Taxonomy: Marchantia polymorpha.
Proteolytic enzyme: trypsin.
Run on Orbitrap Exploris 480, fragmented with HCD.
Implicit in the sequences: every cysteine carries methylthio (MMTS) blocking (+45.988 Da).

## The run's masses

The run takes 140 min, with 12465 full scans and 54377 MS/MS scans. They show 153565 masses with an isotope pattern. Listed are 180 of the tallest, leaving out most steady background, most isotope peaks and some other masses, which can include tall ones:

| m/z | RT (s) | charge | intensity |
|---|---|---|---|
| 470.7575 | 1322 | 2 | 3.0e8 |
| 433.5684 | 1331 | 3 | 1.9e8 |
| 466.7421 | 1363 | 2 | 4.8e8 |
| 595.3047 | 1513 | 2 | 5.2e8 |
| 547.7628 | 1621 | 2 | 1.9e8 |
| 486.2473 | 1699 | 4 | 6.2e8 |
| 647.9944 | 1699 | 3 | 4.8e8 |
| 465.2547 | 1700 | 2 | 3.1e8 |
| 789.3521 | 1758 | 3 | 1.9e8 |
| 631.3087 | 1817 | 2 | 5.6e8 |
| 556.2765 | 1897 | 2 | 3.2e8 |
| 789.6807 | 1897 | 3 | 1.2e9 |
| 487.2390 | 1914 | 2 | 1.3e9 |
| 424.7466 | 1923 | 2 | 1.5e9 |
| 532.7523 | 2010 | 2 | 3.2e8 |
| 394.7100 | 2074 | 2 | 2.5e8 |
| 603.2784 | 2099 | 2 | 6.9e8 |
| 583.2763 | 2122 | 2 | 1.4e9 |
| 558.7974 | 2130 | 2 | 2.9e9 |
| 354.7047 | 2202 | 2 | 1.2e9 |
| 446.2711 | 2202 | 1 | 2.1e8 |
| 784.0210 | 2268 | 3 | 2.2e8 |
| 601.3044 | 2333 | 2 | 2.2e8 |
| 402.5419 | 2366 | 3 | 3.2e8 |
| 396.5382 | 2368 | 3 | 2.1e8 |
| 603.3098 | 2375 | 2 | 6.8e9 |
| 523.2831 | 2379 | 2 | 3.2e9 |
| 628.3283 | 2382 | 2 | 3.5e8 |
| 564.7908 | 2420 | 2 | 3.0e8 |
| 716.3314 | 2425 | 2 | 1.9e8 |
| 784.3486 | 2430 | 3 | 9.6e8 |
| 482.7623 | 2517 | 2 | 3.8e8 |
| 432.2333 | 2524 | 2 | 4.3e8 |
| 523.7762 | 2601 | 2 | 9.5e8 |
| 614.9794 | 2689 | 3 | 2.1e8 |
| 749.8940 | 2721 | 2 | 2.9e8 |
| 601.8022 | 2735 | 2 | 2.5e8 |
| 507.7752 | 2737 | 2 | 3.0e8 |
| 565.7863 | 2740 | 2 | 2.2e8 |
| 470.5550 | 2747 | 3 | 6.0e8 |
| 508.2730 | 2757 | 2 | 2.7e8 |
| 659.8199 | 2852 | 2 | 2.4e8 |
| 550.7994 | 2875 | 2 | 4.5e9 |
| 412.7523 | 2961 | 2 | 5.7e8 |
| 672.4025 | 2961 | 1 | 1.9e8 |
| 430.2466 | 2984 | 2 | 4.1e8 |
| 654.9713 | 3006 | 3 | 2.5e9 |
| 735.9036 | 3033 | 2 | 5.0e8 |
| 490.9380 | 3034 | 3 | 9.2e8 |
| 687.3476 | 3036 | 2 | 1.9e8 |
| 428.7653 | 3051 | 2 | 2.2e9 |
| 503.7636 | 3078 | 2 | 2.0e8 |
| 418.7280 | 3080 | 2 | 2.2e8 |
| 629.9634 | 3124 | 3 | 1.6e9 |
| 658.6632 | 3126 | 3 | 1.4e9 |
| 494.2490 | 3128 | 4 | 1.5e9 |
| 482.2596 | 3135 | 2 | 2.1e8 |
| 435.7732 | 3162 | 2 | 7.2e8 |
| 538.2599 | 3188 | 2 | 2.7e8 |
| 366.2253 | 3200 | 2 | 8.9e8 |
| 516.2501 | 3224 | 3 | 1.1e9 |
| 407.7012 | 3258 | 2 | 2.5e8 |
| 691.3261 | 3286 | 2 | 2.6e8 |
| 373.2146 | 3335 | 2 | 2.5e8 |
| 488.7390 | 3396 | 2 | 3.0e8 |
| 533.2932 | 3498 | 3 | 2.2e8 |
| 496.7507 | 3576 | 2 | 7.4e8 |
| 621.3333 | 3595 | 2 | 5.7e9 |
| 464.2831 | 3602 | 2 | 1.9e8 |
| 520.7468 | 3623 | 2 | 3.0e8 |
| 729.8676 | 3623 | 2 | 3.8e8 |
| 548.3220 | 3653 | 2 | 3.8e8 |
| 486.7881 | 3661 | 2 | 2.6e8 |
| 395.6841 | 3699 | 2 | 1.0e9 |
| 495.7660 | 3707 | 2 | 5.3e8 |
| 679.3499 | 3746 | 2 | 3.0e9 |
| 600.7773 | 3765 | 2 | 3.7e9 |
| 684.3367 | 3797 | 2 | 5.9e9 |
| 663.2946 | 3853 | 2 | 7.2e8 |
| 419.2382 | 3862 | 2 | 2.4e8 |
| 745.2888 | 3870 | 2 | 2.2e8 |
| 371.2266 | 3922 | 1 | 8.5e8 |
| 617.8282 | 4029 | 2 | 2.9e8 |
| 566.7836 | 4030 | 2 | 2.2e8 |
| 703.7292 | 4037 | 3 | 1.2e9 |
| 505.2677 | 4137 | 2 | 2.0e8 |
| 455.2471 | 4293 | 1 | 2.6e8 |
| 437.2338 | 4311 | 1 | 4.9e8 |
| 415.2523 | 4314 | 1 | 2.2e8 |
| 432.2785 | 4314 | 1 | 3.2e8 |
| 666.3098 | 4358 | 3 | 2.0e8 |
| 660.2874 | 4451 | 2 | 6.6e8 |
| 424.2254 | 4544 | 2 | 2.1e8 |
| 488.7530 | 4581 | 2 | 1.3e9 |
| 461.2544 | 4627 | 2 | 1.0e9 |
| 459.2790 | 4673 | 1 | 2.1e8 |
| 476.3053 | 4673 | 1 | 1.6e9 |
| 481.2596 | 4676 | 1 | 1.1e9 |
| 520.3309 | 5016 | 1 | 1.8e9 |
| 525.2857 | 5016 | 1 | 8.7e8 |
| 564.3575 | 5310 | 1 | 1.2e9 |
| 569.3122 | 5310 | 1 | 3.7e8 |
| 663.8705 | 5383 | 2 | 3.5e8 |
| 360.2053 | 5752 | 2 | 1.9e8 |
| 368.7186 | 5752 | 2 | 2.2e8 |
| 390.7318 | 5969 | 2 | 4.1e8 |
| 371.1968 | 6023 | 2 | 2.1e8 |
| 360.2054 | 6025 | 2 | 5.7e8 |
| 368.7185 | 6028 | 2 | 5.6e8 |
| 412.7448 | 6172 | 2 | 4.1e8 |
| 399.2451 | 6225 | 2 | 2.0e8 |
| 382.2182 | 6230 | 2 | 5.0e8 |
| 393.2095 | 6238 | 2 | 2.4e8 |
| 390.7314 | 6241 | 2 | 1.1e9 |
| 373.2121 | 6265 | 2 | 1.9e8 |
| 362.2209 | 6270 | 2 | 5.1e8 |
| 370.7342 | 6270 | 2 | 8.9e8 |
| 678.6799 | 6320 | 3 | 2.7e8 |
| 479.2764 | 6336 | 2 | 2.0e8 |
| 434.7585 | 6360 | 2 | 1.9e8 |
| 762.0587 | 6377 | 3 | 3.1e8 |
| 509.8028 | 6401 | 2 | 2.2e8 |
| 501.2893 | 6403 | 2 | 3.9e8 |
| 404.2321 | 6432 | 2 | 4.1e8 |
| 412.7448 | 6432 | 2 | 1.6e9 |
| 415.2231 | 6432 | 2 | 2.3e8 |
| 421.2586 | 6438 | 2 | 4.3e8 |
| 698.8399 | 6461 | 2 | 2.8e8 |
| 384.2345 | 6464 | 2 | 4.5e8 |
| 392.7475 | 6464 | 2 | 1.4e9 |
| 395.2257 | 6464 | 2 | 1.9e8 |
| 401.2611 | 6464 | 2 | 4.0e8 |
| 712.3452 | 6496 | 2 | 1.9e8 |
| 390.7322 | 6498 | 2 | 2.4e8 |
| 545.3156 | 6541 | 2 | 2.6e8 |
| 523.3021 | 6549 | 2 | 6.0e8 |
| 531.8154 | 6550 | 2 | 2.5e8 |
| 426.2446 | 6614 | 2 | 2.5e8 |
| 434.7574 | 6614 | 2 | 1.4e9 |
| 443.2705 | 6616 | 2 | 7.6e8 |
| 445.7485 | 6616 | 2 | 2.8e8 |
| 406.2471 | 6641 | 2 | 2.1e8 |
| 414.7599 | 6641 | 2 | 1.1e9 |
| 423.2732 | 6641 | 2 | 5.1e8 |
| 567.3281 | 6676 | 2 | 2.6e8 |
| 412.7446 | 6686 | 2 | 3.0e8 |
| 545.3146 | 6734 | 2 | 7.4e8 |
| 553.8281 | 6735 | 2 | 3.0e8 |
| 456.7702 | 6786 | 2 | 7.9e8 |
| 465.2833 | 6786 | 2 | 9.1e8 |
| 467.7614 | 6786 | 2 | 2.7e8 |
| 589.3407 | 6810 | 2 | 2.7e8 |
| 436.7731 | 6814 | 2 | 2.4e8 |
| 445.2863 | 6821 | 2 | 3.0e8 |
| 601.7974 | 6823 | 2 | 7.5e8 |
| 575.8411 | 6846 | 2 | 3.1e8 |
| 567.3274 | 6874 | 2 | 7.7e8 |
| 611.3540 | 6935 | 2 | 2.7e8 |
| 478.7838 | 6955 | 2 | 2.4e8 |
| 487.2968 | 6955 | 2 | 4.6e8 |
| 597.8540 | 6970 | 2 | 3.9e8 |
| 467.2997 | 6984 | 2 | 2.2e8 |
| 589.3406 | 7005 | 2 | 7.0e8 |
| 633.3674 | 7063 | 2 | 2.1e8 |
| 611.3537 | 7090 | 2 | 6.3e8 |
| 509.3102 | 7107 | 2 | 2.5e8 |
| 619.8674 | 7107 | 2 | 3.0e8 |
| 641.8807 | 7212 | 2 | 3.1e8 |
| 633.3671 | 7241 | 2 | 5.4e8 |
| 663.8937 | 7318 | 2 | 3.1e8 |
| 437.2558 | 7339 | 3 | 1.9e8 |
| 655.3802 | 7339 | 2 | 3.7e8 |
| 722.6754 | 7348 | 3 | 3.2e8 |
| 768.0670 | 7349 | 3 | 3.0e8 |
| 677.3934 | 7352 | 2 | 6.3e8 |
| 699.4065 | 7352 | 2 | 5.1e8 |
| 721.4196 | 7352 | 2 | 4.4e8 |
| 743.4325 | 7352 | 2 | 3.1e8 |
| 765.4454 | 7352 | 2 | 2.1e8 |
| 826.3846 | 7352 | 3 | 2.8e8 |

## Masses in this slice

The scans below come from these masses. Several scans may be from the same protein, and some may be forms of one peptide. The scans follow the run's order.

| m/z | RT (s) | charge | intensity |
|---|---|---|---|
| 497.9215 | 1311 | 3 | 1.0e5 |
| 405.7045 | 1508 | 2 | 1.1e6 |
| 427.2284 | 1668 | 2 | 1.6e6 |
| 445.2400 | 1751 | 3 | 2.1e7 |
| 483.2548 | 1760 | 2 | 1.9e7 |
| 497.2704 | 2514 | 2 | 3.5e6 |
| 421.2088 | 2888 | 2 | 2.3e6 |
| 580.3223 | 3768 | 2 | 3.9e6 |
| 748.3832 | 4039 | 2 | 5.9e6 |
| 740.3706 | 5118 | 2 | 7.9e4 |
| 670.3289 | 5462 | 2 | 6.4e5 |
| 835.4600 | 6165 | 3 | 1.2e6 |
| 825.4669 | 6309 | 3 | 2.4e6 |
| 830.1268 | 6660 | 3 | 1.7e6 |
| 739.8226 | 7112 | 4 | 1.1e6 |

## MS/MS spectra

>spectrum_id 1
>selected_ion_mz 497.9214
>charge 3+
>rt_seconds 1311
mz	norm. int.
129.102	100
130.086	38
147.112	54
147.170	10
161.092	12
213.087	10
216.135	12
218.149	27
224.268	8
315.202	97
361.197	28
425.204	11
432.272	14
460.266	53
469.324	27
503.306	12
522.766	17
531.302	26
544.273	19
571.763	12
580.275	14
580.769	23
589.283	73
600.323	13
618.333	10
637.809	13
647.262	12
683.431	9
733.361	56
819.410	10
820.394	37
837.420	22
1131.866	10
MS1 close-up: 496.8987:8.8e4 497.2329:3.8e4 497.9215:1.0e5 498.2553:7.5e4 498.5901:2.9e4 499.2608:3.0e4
ID: RGFVASDSKNDPAK (confidence 99%)
Source protein: Elongation factor 1-alpha (AXG93_4620s1140, A0A176VWX1)
Assignments:
  129.102 y1-H2O
  130.086 y1-NH3
  147.112 y1
  213.087 int. DP
  216.135 int. SK
  218.149 y2
  315.202 y3
  361.197 b3
  432.272 a4
  460.266 b4
  503.306 a5
  522.766 b10-H2O(2+)
  531.302 b5
  544.273 y5
  580.275 b11-H2O(2+)
  580.769 b11-NH3(2+)
  589.283 b11(2+)
  600.323 b6-H2O
  618.333 b6
  637.809 b12(2+)
  733.361 b7
  820.394 b8

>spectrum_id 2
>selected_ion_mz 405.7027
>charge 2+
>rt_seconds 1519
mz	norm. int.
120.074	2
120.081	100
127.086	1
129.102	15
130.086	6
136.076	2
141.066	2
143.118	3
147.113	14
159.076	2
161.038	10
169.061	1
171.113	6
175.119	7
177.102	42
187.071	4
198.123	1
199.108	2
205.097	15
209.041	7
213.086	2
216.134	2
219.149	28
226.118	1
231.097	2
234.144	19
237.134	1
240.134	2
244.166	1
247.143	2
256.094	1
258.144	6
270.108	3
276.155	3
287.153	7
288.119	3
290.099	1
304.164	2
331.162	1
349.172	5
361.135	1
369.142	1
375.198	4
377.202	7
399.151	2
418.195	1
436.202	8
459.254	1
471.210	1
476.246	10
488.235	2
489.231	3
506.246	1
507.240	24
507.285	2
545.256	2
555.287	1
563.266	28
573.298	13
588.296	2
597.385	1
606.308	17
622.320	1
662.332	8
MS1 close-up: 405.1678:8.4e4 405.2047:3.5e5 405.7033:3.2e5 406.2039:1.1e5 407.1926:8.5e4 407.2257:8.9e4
ID: GFVASDSK (confidence 99%)
Source protein: Elongation factor 1-alpha (AXG93_4620s1140, A0A176VWX1)
Assignments:
  120.081 immonium F
  129.102 y1-H2O
  130.086 y1-NH3
  141.066 int. AS-H2O
  143.118 int. VA-CO
  147.113 y1
  159.076 int. AS
  171.113 int. VA
  177.102 a2
  205.097 b2
  216.134 y2-H2O
  219.149 int. FV-CO
  234.144 y2
  240.134 int. VAS-H2O
  247.143 int. FV
  258.144 int. VAS
  290.099 int. SDS
  304.164 b3
  331.162 y3-H2O
  349.172 y3
  361.135 int. ASDS
  375.198 b4
  418.195 y4-H2O
  436.202 y4
  489.231 y5-H2O
  507.240 y5
  588.296 y6-H2O
  606.308 y6

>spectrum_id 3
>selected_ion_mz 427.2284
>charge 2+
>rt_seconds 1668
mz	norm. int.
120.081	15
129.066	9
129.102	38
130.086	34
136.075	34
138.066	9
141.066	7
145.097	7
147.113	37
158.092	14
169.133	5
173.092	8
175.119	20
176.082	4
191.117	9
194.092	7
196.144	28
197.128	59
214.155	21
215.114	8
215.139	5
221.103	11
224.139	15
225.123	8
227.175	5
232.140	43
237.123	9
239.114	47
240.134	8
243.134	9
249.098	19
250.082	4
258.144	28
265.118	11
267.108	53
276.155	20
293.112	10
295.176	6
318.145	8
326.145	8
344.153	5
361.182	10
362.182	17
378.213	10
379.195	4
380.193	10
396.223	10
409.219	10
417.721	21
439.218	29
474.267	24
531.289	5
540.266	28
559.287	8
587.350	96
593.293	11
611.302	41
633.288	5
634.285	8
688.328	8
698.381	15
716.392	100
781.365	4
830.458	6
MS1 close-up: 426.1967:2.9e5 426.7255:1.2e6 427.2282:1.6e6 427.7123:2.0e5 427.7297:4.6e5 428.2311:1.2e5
ID: HELLEGR (confidence 99%)
Source protein: Uncharacterized protein (Mp_1g12600, A0AAF6APF4)
Assignments:
  158.092 y1-NH3
  175.119 y1
  215.114 y2-NH3
  215.139 int. EL-CO
  225.123 int. EL-H2O
  227.175 int. LL
  232.140 y2
  239.114 a2
  243.134 int. EL
  249.098 b2-H2O
  267.108 b2
  344.153 y3-NH3
  361.182 y3
  362.182 b3-H2O
  380.193 b3
  474.267 y4
  587.350 y5
  698.381 y6-H2O
  716.392 y6

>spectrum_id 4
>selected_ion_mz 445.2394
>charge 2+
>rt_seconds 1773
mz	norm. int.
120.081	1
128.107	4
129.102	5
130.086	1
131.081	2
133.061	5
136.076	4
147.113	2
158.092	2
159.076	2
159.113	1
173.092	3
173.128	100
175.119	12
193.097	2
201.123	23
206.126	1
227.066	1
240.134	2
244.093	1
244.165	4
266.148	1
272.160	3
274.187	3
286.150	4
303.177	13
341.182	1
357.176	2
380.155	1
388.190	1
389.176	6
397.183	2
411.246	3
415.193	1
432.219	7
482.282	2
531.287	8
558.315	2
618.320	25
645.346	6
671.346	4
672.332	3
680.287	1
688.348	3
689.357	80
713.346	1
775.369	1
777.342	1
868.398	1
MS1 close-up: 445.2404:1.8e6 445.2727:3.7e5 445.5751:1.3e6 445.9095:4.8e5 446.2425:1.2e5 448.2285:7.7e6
ID: SIASVEQR (confidence 99%)
Source protein: Uncharacterized protein (Mp_1g12600, A0AAF6APF4)
Assignments:
  131.081 int. AS-CO
  158.092 y1-NH3
  159.076 int. AS
  173.128 a2
  175.119 y1
  201.123 b2
  244.165 a3
  266.148 y4(2+)
  272.160 b3
  286.150 y2-NH3
  303.177 y2
  341.182 b4-H2O
  357.176 int. VEQ
  415.193 y3-NH3
  432.219 y3
  531.287 y4
  618.320 y5
  671.346 y6-H2O
  672.332 y6-NH3
  689.357 y6

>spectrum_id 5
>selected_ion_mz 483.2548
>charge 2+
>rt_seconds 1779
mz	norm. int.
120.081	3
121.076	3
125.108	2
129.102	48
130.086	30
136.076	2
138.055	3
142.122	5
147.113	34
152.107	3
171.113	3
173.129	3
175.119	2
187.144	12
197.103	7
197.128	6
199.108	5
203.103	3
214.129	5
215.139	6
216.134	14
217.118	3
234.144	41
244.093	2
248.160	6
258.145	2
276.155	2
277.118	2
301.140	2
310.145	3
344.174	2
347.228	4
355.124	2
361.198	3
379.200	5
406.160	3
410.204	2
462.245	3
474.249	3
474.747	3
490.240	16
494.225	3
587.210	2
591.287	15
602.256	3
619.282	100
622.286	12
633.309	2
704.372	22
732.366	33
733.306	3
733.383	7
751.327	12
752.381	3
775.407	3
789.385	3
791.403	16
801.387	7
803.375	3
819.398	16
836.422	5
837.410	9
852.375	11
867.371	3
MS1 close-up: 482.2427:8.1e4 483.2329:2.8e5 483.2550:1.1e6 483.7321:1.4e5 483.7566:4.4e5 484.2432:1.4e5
ID: GRFEEISK (confidence 99%)
Source protein: a variant or close relative of Elongation factor 1-alpha (AXG93_4620s1140, A0A176VWX1)
Assignments:
  120.081 immonium F
  129.102 y1-H2O
  130.086 y1-NH3
  147.113 y1
  197.103 b2-NH3
  214.129 b2
  216.134 y2-H2O
  217.118 y2-NH3
  234.144 y2
  277.118 int. FE
  301.140 b5-H2O(2+)
  310.145 b5(2+)
  344.174 b3-NH3
  347.228 y3
  361.198 b3
  406.160 int. FEE
  410.204 b7(2+)
  462.245 a4
  474.249 precursor-H2O(2+)
  474.747 precursor-NH3(2+)
  490.240 b4
  591.287 a5
  602.256 b5-NH3
  619.282 b5
  704.372 a6
  732.366 b6
  752.381 y6
  791.403 a7
  801.387 b7-H2O
  819.398 b7

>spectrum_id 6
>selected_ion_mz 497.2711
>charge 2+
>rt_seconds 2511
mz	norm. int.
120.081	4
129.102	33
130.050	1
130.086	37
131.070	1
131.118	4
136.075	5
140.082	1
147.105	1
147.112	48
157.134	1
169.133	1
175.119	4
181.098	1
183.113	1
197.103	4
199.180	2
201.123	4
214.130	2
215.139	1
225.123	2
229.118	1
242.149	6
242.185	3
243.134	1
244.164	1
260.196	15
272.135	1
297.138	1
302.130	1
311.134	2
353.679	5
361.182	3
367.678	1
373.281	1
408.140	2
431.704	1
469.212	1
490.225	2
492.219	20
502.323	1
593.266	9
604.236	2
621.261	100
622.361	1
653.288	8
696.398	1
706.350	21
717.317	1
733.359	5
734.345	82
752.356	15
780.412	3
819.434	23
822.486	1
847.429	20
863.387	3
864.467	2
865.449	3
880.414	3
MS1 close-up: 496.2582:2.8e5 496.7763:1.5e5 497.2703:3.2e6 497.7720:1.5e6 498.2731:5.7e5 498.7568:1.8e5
ID: GRYDEIIK (confidence 99%)
Source protein: Elongation factor 1-alpha (AXG93_4620s1140, A0A176VWX1)
Assignments:
  129.102 y1-H2O
  130.086 y1-NH3
  136.075 immonium Y
  147.112 y1
  197.103 b2-NH3
  214.130 b2
  215.139 int. EI-CO
  225.123 int. EI-H2O
  242.185 y2-H2O
  243.134 int. EI
  260.196 y2
  302.130 b5-H2O(2+)
  311.134 b5(2+)
  367.678 b6(2+)
  373.281 y3
  408.140 int. YDE
  492.219 b4
  502.323 y4
  593.266 a5
  604.236 b5-NH3
  621.261 b5
  706.350 a6
  717.317 b6-NH3
  734.345 b6
  780.412 y6
  819.434 a7
  847.429 b7

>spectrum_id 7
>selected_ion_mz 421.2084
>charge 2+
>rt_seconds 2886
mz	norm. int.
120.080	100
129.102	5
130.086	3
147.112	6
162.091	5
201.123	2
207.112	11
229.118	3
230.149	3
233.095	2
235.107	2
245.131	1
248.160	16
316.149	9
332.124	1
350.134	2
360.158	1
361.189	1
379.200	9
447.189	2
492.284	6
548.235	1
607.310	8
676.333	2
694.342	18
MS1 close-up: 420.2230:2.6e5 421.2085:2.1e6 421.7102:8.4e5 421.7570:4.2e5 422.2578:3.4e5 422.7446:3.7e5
ID: FSDIMTK (confidence 99%)
Source protein: a variant or close relative of Elongation factor 1-alpha (AXG93_4620s1140, A0A176VWX1)
Assignments:
  120.080 immonium F
  129.102 y1-H2O
  130.086 y1-NH3
  147.112 y1
  201.123 int. DI-CO
  207.112 a2
  229.118 int. DI
  230.149 y2-H2O
  233.095 int. MT
  235.107 b2
  245.131 int. IM
  248.160 y2
  316.149 int. SDI
  332.124 b3-H2O
  350.134 b3
  360.158 int. DIM
  361.189 y3-H2O
  379.200 y3
  447.189 int. SDIM
  492.284 y4
  607.310 y5
  676.333 y6-H2O
  694.342 y6

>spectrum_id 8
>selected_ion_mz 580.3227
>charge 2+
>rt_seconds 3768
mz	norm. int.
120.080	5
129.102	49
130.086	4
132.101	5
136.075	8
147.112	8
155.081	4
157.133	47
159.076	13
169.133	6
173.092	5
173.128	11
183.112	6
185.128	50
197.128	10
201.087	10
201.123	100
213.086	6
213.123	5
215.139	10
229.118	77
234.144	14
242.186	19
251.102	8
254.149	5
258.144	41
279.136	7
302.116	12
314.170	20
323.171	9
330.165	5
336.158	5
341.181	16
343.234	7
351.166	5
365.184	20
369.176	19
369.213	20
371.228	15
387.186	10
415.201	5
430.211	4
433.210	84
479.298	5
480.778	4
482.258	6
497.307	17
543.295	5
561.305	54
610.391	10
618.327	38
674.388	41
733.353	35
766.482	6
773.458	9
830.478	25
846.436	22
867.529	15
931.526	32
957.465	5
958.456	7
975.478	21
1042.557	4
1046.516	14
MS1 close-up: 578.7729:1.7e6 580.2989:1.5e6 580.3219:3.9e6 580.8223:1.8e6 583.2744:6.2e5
ID: VETGVIKPGM[+15.9949]L (confidence 98%)
Source protein: Elongation factor 1-alpha (AXG93_4620s1140, A0A176VWX1)
Assignments:
  132.101 y1
  155.081 int. PG
  159.076 int. TG
  201.123 a2
  215.139 y2-CH4SO
  229.118 b2
  242.186 int. IK
  258.144 int. TGV
  279.136 y2
  302.116 int. PGM[+15.9949]
  330.165 b3
  336.158 y3
  369.176 b4-H2O
  369.213 y4-CH4SO
  371.228 int. TGVI
  387.186 b4
  415.201 y4-H2O
  430.211 int. KPGM[+15.9949]
  433.210 y4
  497.307 y5-CH4SO
  561.305 y5
  610.391 y6-CH4SO
  674.388 y6
  766.482 y8-CH4SO
  773.458 y7
  830.478 y8
  867.529 y9-CH4SO
  931.526 y9
  1042.557 y10-H2O

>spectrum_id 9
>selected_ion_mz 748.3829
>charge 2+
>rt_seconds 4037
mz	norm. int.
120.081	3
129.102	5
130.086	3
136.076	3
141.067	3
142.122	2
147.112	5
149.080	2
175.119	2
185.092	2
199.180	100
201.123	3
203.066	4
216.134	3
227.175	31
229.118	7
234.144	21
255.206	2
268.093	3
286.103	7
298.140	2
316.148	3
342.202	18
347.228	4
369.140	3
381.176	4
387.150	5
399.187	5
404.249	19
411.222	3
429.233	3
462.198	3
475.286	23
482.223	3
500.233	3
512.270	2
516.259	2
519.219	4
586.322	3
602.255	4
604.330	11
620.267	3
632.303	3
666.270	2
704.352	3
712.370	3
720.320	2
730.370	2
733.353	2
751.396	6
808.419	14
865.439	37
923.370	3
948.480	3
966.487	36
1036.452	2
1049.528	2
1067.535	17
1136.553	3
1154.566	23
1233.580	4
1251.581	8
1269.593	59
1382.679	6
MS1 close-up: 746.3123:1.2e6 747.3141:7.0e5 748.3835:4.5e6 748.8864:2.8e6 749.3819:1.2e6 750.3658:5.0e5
ID: IIDSTTGGFEAGISK (confidence 99%)
Source protein: Elongation factor 1-alpha (AXG93_4620s1140, A0A176VWX1)
Assignments:
  120.081 immonium F
  129.102 y1-H2O
  130.086 y1-NH3
  147.112 y1
  199.180 a2
  201.123 int. IS
  203.066 int. DS
  216.134 y2-H2O
  227.175 b2
  229.118 int. ID
  234.144 y2
  298.140 int. IDS-H2O
  316.148 int. IDS
  342.202 b3
  347.228 y3
  404.249 y4
  411.222 b4-H2O
  429.233 b4
  475.286 y5
  512.270 b5-H2O
  586.322 y6-H2O
  604.330 y6
  751.396 y7
  808.419 y8
  865.439 y9
  948.480 y10-H2O
  966.487 y10
  1049.528 y11-H2O
  1067.535 y11
  1136.553 y12-H2O
  1154.566 y12
  1251.581 y13-H2O
  1269.593 y13
  1382.679 y14

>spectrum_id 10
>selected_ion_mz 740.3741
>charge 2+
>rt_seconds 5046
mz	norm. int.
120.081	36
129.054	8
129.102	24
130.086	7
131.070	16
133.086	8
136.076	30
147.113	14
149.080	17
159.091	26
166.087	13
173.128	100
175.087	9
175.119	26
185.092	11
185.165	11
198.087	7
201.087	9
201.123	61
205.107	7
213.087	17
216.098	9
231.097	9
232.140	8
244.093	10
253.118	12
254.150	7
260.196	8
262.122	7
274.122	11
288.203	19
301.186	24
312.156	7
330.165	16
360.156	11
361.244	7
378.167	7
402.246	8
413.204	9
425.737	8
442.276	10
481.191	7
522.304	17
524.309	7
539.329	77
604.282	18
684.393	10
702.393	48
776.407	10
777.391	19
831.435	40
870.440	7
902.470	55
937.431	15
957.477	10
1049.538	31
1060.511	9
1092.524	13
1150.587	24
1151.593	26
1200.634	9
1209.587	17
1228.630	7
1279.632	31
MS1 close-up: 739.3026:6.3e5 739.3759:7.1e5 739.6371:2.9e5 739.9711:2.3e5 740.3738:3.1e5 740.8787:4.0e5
ID: TVETFAEYPPLGR (confidence 99%)
Source protein: Elongation factor 1-alpha (AXG93_4620s1140, A0A176VWX1)
Assignments:
  120.081 immonium F
  136.076 immonium Y
  173.128 a2
  175.119 y1
  201.087 int. AE
  201.123 b2
  213.087 int. ET-H2O
  231.097 int. ET
  232.140 y2
  312.156 b3-H2O
  330.165 b3
  360.156 int. ETF-H2O
  378.167 int. ETF
  413.204 b4-H2O
  442.276 y4
  522.304 y5-NH3
  539.329 y5
  702.393 y6
  831.435 y7
  902.470 y8
  1049.538 y9
  1150.587 y10
  1151.593 y10 isotope
  1279.632 y11

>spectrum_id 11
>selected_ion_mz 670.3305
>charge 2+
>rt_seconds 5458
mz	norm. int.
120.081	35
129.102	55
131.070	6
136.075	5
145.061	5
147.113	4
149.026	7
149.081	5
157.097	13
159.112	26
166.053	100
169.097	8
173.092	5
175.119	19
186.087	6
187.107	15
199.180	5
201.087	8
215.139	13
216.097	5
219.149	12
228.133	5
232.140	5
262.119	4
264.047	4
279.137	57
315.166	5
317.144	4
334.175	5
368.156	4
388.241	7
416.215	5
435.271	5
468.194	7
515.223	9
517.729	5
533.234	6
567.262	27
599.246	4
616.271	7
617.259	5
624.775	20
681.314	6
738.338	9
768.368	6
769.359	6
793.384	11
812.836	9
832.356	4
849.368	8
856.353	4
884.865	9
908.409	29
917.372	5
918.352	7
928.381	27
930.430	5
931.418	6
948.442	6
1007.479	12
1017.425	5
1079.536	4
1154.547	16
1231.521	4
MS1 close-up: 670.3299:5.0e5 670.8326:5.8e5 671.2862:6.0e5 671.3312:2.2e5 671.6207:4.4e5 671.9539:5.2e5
ID: EAANFTSQVIIM[+15.9949] (confidence 99%)
Source protein: Elongation factor 1-alpha (AXG93_4620s1140, A0A176VWX1)
Assignments:
  120.081 immonium F
  166.053 y1
  173.092 a2
  201.087 b2
  215.139 y2-CH4SO
  279.137 y2
  315.166 int. SQV
  317.144 int. TSQ
  368.156 b4-H2O
  416.215 int. TSQV
  515.223 b5-H2O
  533.234 b5
  616.271 b6-H2O
  617.259 b6-NH3
  849.368 b8
  930.430 b9-H2O
  931.418 b9-NH3
  948.442 b9

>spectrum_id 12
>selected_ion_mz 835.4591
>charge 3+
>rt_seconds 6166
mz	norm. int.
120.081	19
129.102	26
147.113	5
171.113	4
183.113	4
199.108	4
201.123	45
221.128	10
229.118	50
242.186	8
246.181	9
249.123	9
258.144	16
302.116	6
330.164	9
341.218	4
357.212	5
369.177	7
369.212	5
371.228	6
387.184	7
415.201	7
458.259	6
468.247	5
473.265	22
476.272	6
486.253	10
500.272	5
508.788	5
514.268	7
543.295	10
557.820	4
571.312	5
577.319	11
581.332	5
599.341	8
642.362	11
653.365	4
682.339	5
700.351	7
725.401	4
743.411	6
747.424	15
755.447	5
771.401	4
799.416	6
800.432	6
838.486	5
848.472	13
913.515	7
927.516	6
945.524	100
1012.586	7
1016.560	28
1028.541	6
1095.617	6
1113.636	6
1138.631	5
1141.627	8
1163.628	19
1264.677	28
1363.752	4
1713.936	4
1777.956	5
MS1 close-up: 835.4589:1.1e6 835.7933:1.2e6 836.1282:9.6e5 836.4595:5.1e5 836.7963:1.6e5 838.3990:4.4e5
Compared with scan 8, this peptide measures about 1344.72 Da heavier. Shared peaks include that scan's b2, b3 and b4.
ID: VETGVIKPGM[+15.9949]LVTFAPTGLTTEVK (confidence 99%)
Source protein: Elongation factor 1-alpha (AXG93_4620s1140, A0A176VWX1)
Assignments:
  120.081 immonium F
  129.102 y1-H2O
  147.113 y1
  171.113 int. GL
  199.108 int. PT
  201.123 a2
  221.128 int. TF-CO
  229.118 b2
  242.186 int. IK
  246.181 y2
  249.123 int. TF
  258.144 int. TGV
  302.116 int. PGM[+15.9949]
  330.164 b3
  357.212 y3-H2O
  369.177 b4-H2O
  369.212 int. PTGL
  371.228 int. TGVI
  387.184 b4
  415.201 int. PGM[+15.9949]L
  458.259 y4-H2O
  468.247 b5-H2O
  473.265 y9(2+)
  476.272 y4
  486.253 b5
  500.272 y10-NH3(2+)
  508.788 y10(2+)
  514.268 int. PGM[+15.9949]LV
  571.312 b11(2+)
  577.319 y5
  581.332 b6-H2O
  599.341 b6
  747.424 y7
  848.472 y8
  927.516 y9-H2O
  945.524 y9
  1016.560 y10
  1028.541 b10
  1113.636 a11
  1138.631 y22(2+)
  1141.627 b11
  1163.628 y11
  1264.677 y12
  1363.752 y13
  1713.936 y17-CH4SO

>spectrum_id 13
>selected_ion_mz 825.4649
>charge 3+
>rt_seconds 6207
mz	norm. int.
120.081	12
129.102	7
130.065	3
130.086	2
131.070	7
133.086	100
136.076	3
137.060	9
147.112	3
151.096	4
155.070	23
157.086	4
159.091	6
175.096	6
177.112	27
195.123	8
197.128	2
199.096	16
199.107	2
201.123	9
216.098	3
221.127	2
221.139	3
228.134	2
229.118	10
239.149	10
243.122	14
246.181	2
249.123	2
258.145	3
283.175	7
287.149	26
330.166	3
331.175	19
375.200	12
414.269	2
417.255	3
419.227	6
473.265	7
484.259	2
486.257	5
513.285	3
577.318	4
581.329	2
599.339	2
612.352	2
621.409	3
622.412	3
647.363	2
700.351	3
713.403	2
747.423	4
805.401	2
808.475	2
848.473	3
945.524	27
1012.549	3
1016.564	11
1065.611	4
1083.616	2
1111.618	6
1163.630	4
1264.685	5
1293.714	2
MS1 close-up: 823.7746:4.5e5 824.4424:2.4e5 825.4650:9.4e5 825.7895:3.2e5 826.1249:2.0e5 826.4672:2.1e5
ID: VETGVIKPGMVVTFAPTGLTTEVK (confidence 90%)
Source protein: a variant or close relative of Elongation factor 1-alpha (AXG93_4620s1140, A0A176VWX1)
Assignments:
  120.081 immonium F
  129.102 y1-H2O
  130.086 y1-NH3
  147.112 y1
  201.123 a2
  229.118 b2
  246.181 y2
  258.145 int. TGV
  283.175 int. KPG
  330.166 b3
  419.227 int. VTFA
  473.265 y9(2+)
  484.259 int. PGMVV
  486.257 b5
  577.318 y5
  581.329 b6-H2O
  599.339 b6
  647.363 b13-H2O(2+)
  747.423 y7
  848.473 y8
  945.524 y9
  1012.549 b10
  1016.564 y10
  1083.616 a11
  1111.618 b11
  1163.630 y11
  1264.685 y12
  1293.714 b13-H2O

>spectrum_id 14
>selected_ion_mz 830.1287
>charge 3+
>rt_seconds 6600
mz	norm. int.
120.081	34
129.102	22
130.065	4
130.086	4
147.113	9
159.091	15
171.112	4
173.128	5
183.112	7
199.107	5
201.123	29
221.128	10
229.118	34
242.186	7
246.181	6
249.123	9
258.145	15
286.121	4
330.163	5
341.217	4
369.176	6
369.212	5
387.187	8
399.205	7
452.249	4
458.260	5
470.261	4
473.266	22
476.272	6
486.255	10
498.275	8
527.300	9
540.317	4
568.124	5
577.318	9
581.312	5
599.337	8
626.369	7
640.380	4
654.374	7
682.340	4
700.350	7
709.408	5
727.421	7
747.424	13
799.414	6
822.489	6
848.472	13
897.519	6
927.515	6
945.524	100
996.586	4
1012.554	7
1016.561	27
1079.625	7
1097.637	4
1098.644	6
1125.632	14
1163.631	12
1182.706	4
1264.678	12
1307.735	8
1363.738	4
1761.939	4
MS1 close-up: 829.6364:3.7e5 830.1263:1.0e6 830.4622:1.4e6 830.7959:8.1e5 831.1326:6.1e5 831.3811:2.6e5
Against scan 12, this peptide measures about 15.99 Da lighter. Recurring here: that scan's y7, y8, y9, y9(2+), y10, y11, y12 and y13. Shifted by that mass: that scan's b10 to 1012.554, b11 to 1125.632.
ID: VETGVIKPGMLVTFAPTGLTTEVK (confidence 99%)
Source protein: Elongation factor 1-alpha (AXG93_4620s1140, A0A176VWX1)
Assignments:
  120.081 immonium F
  129.102 y1-H2O
  130.086 y1-NH3
  147.113 y1
  171.112 int. GL
  199.107 int. PT
  201.123 a2
  221.128 int. TF-CO
  229.118 b2
  242.186 int. IK
  246.181 y2
  249.123 int. TF
  258.145 int. TGV
  286.121 int. PGM
  330.163 b3
  369.176 b4-H2O
  369.212 int. PTGL
  387.187 b4
  399.205 int. PGML
  458.260 y4-H2O
  470.261 int. PTGLT
  473.266 y9(2+)
  476.272 y4
  486.255 b5
  498.275 int. PGMLV
  577.318 y5
  599.337 b6
  654.374 b13-H2O(2+)
  747.424 y7
  848.472 y8
  927.515 y9-H2O
  945.524 y9
  1012.554 b10
  1016.561 y10
  1097.637 a11
  1125.632 b11
  1163.631 y11
  1264.678 y12
  1307.735 b13-H2O
  1363.738 y13
  1761.939 y17

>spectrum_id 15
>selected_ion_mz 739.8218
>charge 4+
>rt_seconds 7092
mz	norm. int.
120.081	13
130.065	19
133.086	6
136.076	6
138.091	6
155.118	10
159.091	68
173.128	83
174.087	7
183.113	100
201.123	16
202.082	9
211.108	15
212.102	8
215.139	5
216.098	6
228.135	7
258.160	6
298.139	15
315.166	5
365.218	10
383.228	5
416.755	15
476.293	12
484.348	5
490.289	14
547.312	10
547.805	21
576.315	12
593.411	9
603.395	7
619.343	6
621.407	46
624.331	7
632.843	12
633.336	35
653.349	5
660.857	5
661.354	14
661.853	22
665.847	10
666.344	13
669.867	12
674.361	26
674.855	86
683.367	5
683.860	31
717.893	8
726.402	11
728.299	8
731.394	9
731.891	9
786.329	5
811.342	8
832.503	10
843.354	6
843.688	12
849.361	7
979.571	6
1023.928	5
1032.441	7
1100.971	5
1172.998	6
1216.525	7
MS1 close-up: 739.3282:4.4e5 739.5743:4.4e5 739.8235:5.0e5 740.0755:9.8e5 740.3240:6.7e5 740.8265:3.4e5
ID: unassigned

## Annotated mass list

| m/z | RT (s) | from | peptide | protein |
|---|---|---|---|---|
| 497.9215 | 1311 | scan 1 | RGFVASDSKNDPAK | Elongation factor 1-alpha (A0A176VWX1) |
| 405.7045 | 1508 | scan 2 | GFVASDSK | Elongation factor 1-alpha (A0A176VWX1) |
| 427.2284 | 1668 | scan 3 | HELLEGR | Uncharacterized protein (A0AAF6APF4) |
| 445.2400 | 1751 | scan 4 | SIASVEQR | Uncharacterized protein (A0AAF6APF4) |
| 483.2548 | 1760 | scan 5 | GRFEEISK | a variant or close relative of Elongation factor 1-alpha (A0A176VWX1) |
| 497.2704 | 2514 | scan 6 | GRYDEIIK | Elongation factor 1-alpha (A0A176VWX1) |
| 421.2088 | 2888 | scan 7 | FSDIMTK | a variant or close relative of Elongation factor 1-alpha (A0A176VWX1) |
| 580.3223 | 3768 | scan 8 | VETGVIKPGM[+15.9949]L | Elongation factor 1-alpha (A0A176VWX1) |
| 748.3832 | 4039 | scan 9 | IIDSTTGGFEAGISK | Elongation factor 1-alpha (A0A176VWX1) |
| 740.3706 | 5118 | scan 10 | TVETFAEYPPLGR | Elongation factor 1-alpha (A0A176VWX1) |
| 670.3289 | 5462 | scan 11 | EAANFTSQVIIM[+15.9949] | Elongation factor 1-alpha (A0A176VWX1) |
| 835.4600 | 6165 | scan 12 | VETGVIKPGM[+15.9949]LVTFAPTGLTTEVK | Elongation factor 1-alpha (A0A176VWX1) |
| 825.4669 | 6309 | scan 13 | VETGVIKPGMVVTFAPTGLTTEVK | a variant or close relative of Elongation factor 1-alpha (A0A176VWX1) |
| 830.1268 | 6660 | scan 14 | VETGVIKPGMLVTFAPTGLTTEVK | Elongation factor 1-alpha (A0A176VWX1) |
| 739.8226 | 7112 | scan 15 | unlabelled | - |

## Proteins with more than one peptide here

- Scans 1, 2, 5, 6, 7, 8, 9, 10, 11, 12, 13 and 14: 11 peptides of Elongation factor 1-alpha (AXG93_4620s1140, A0A176VWX1) or of its close relatives.
- Scans 3 and 4: 2 peptides of Uncharacterized protein (Mp_1g12600, A0AAF6APF4). These scans cover residues 107-114 and 780-786 of its 1072 residues.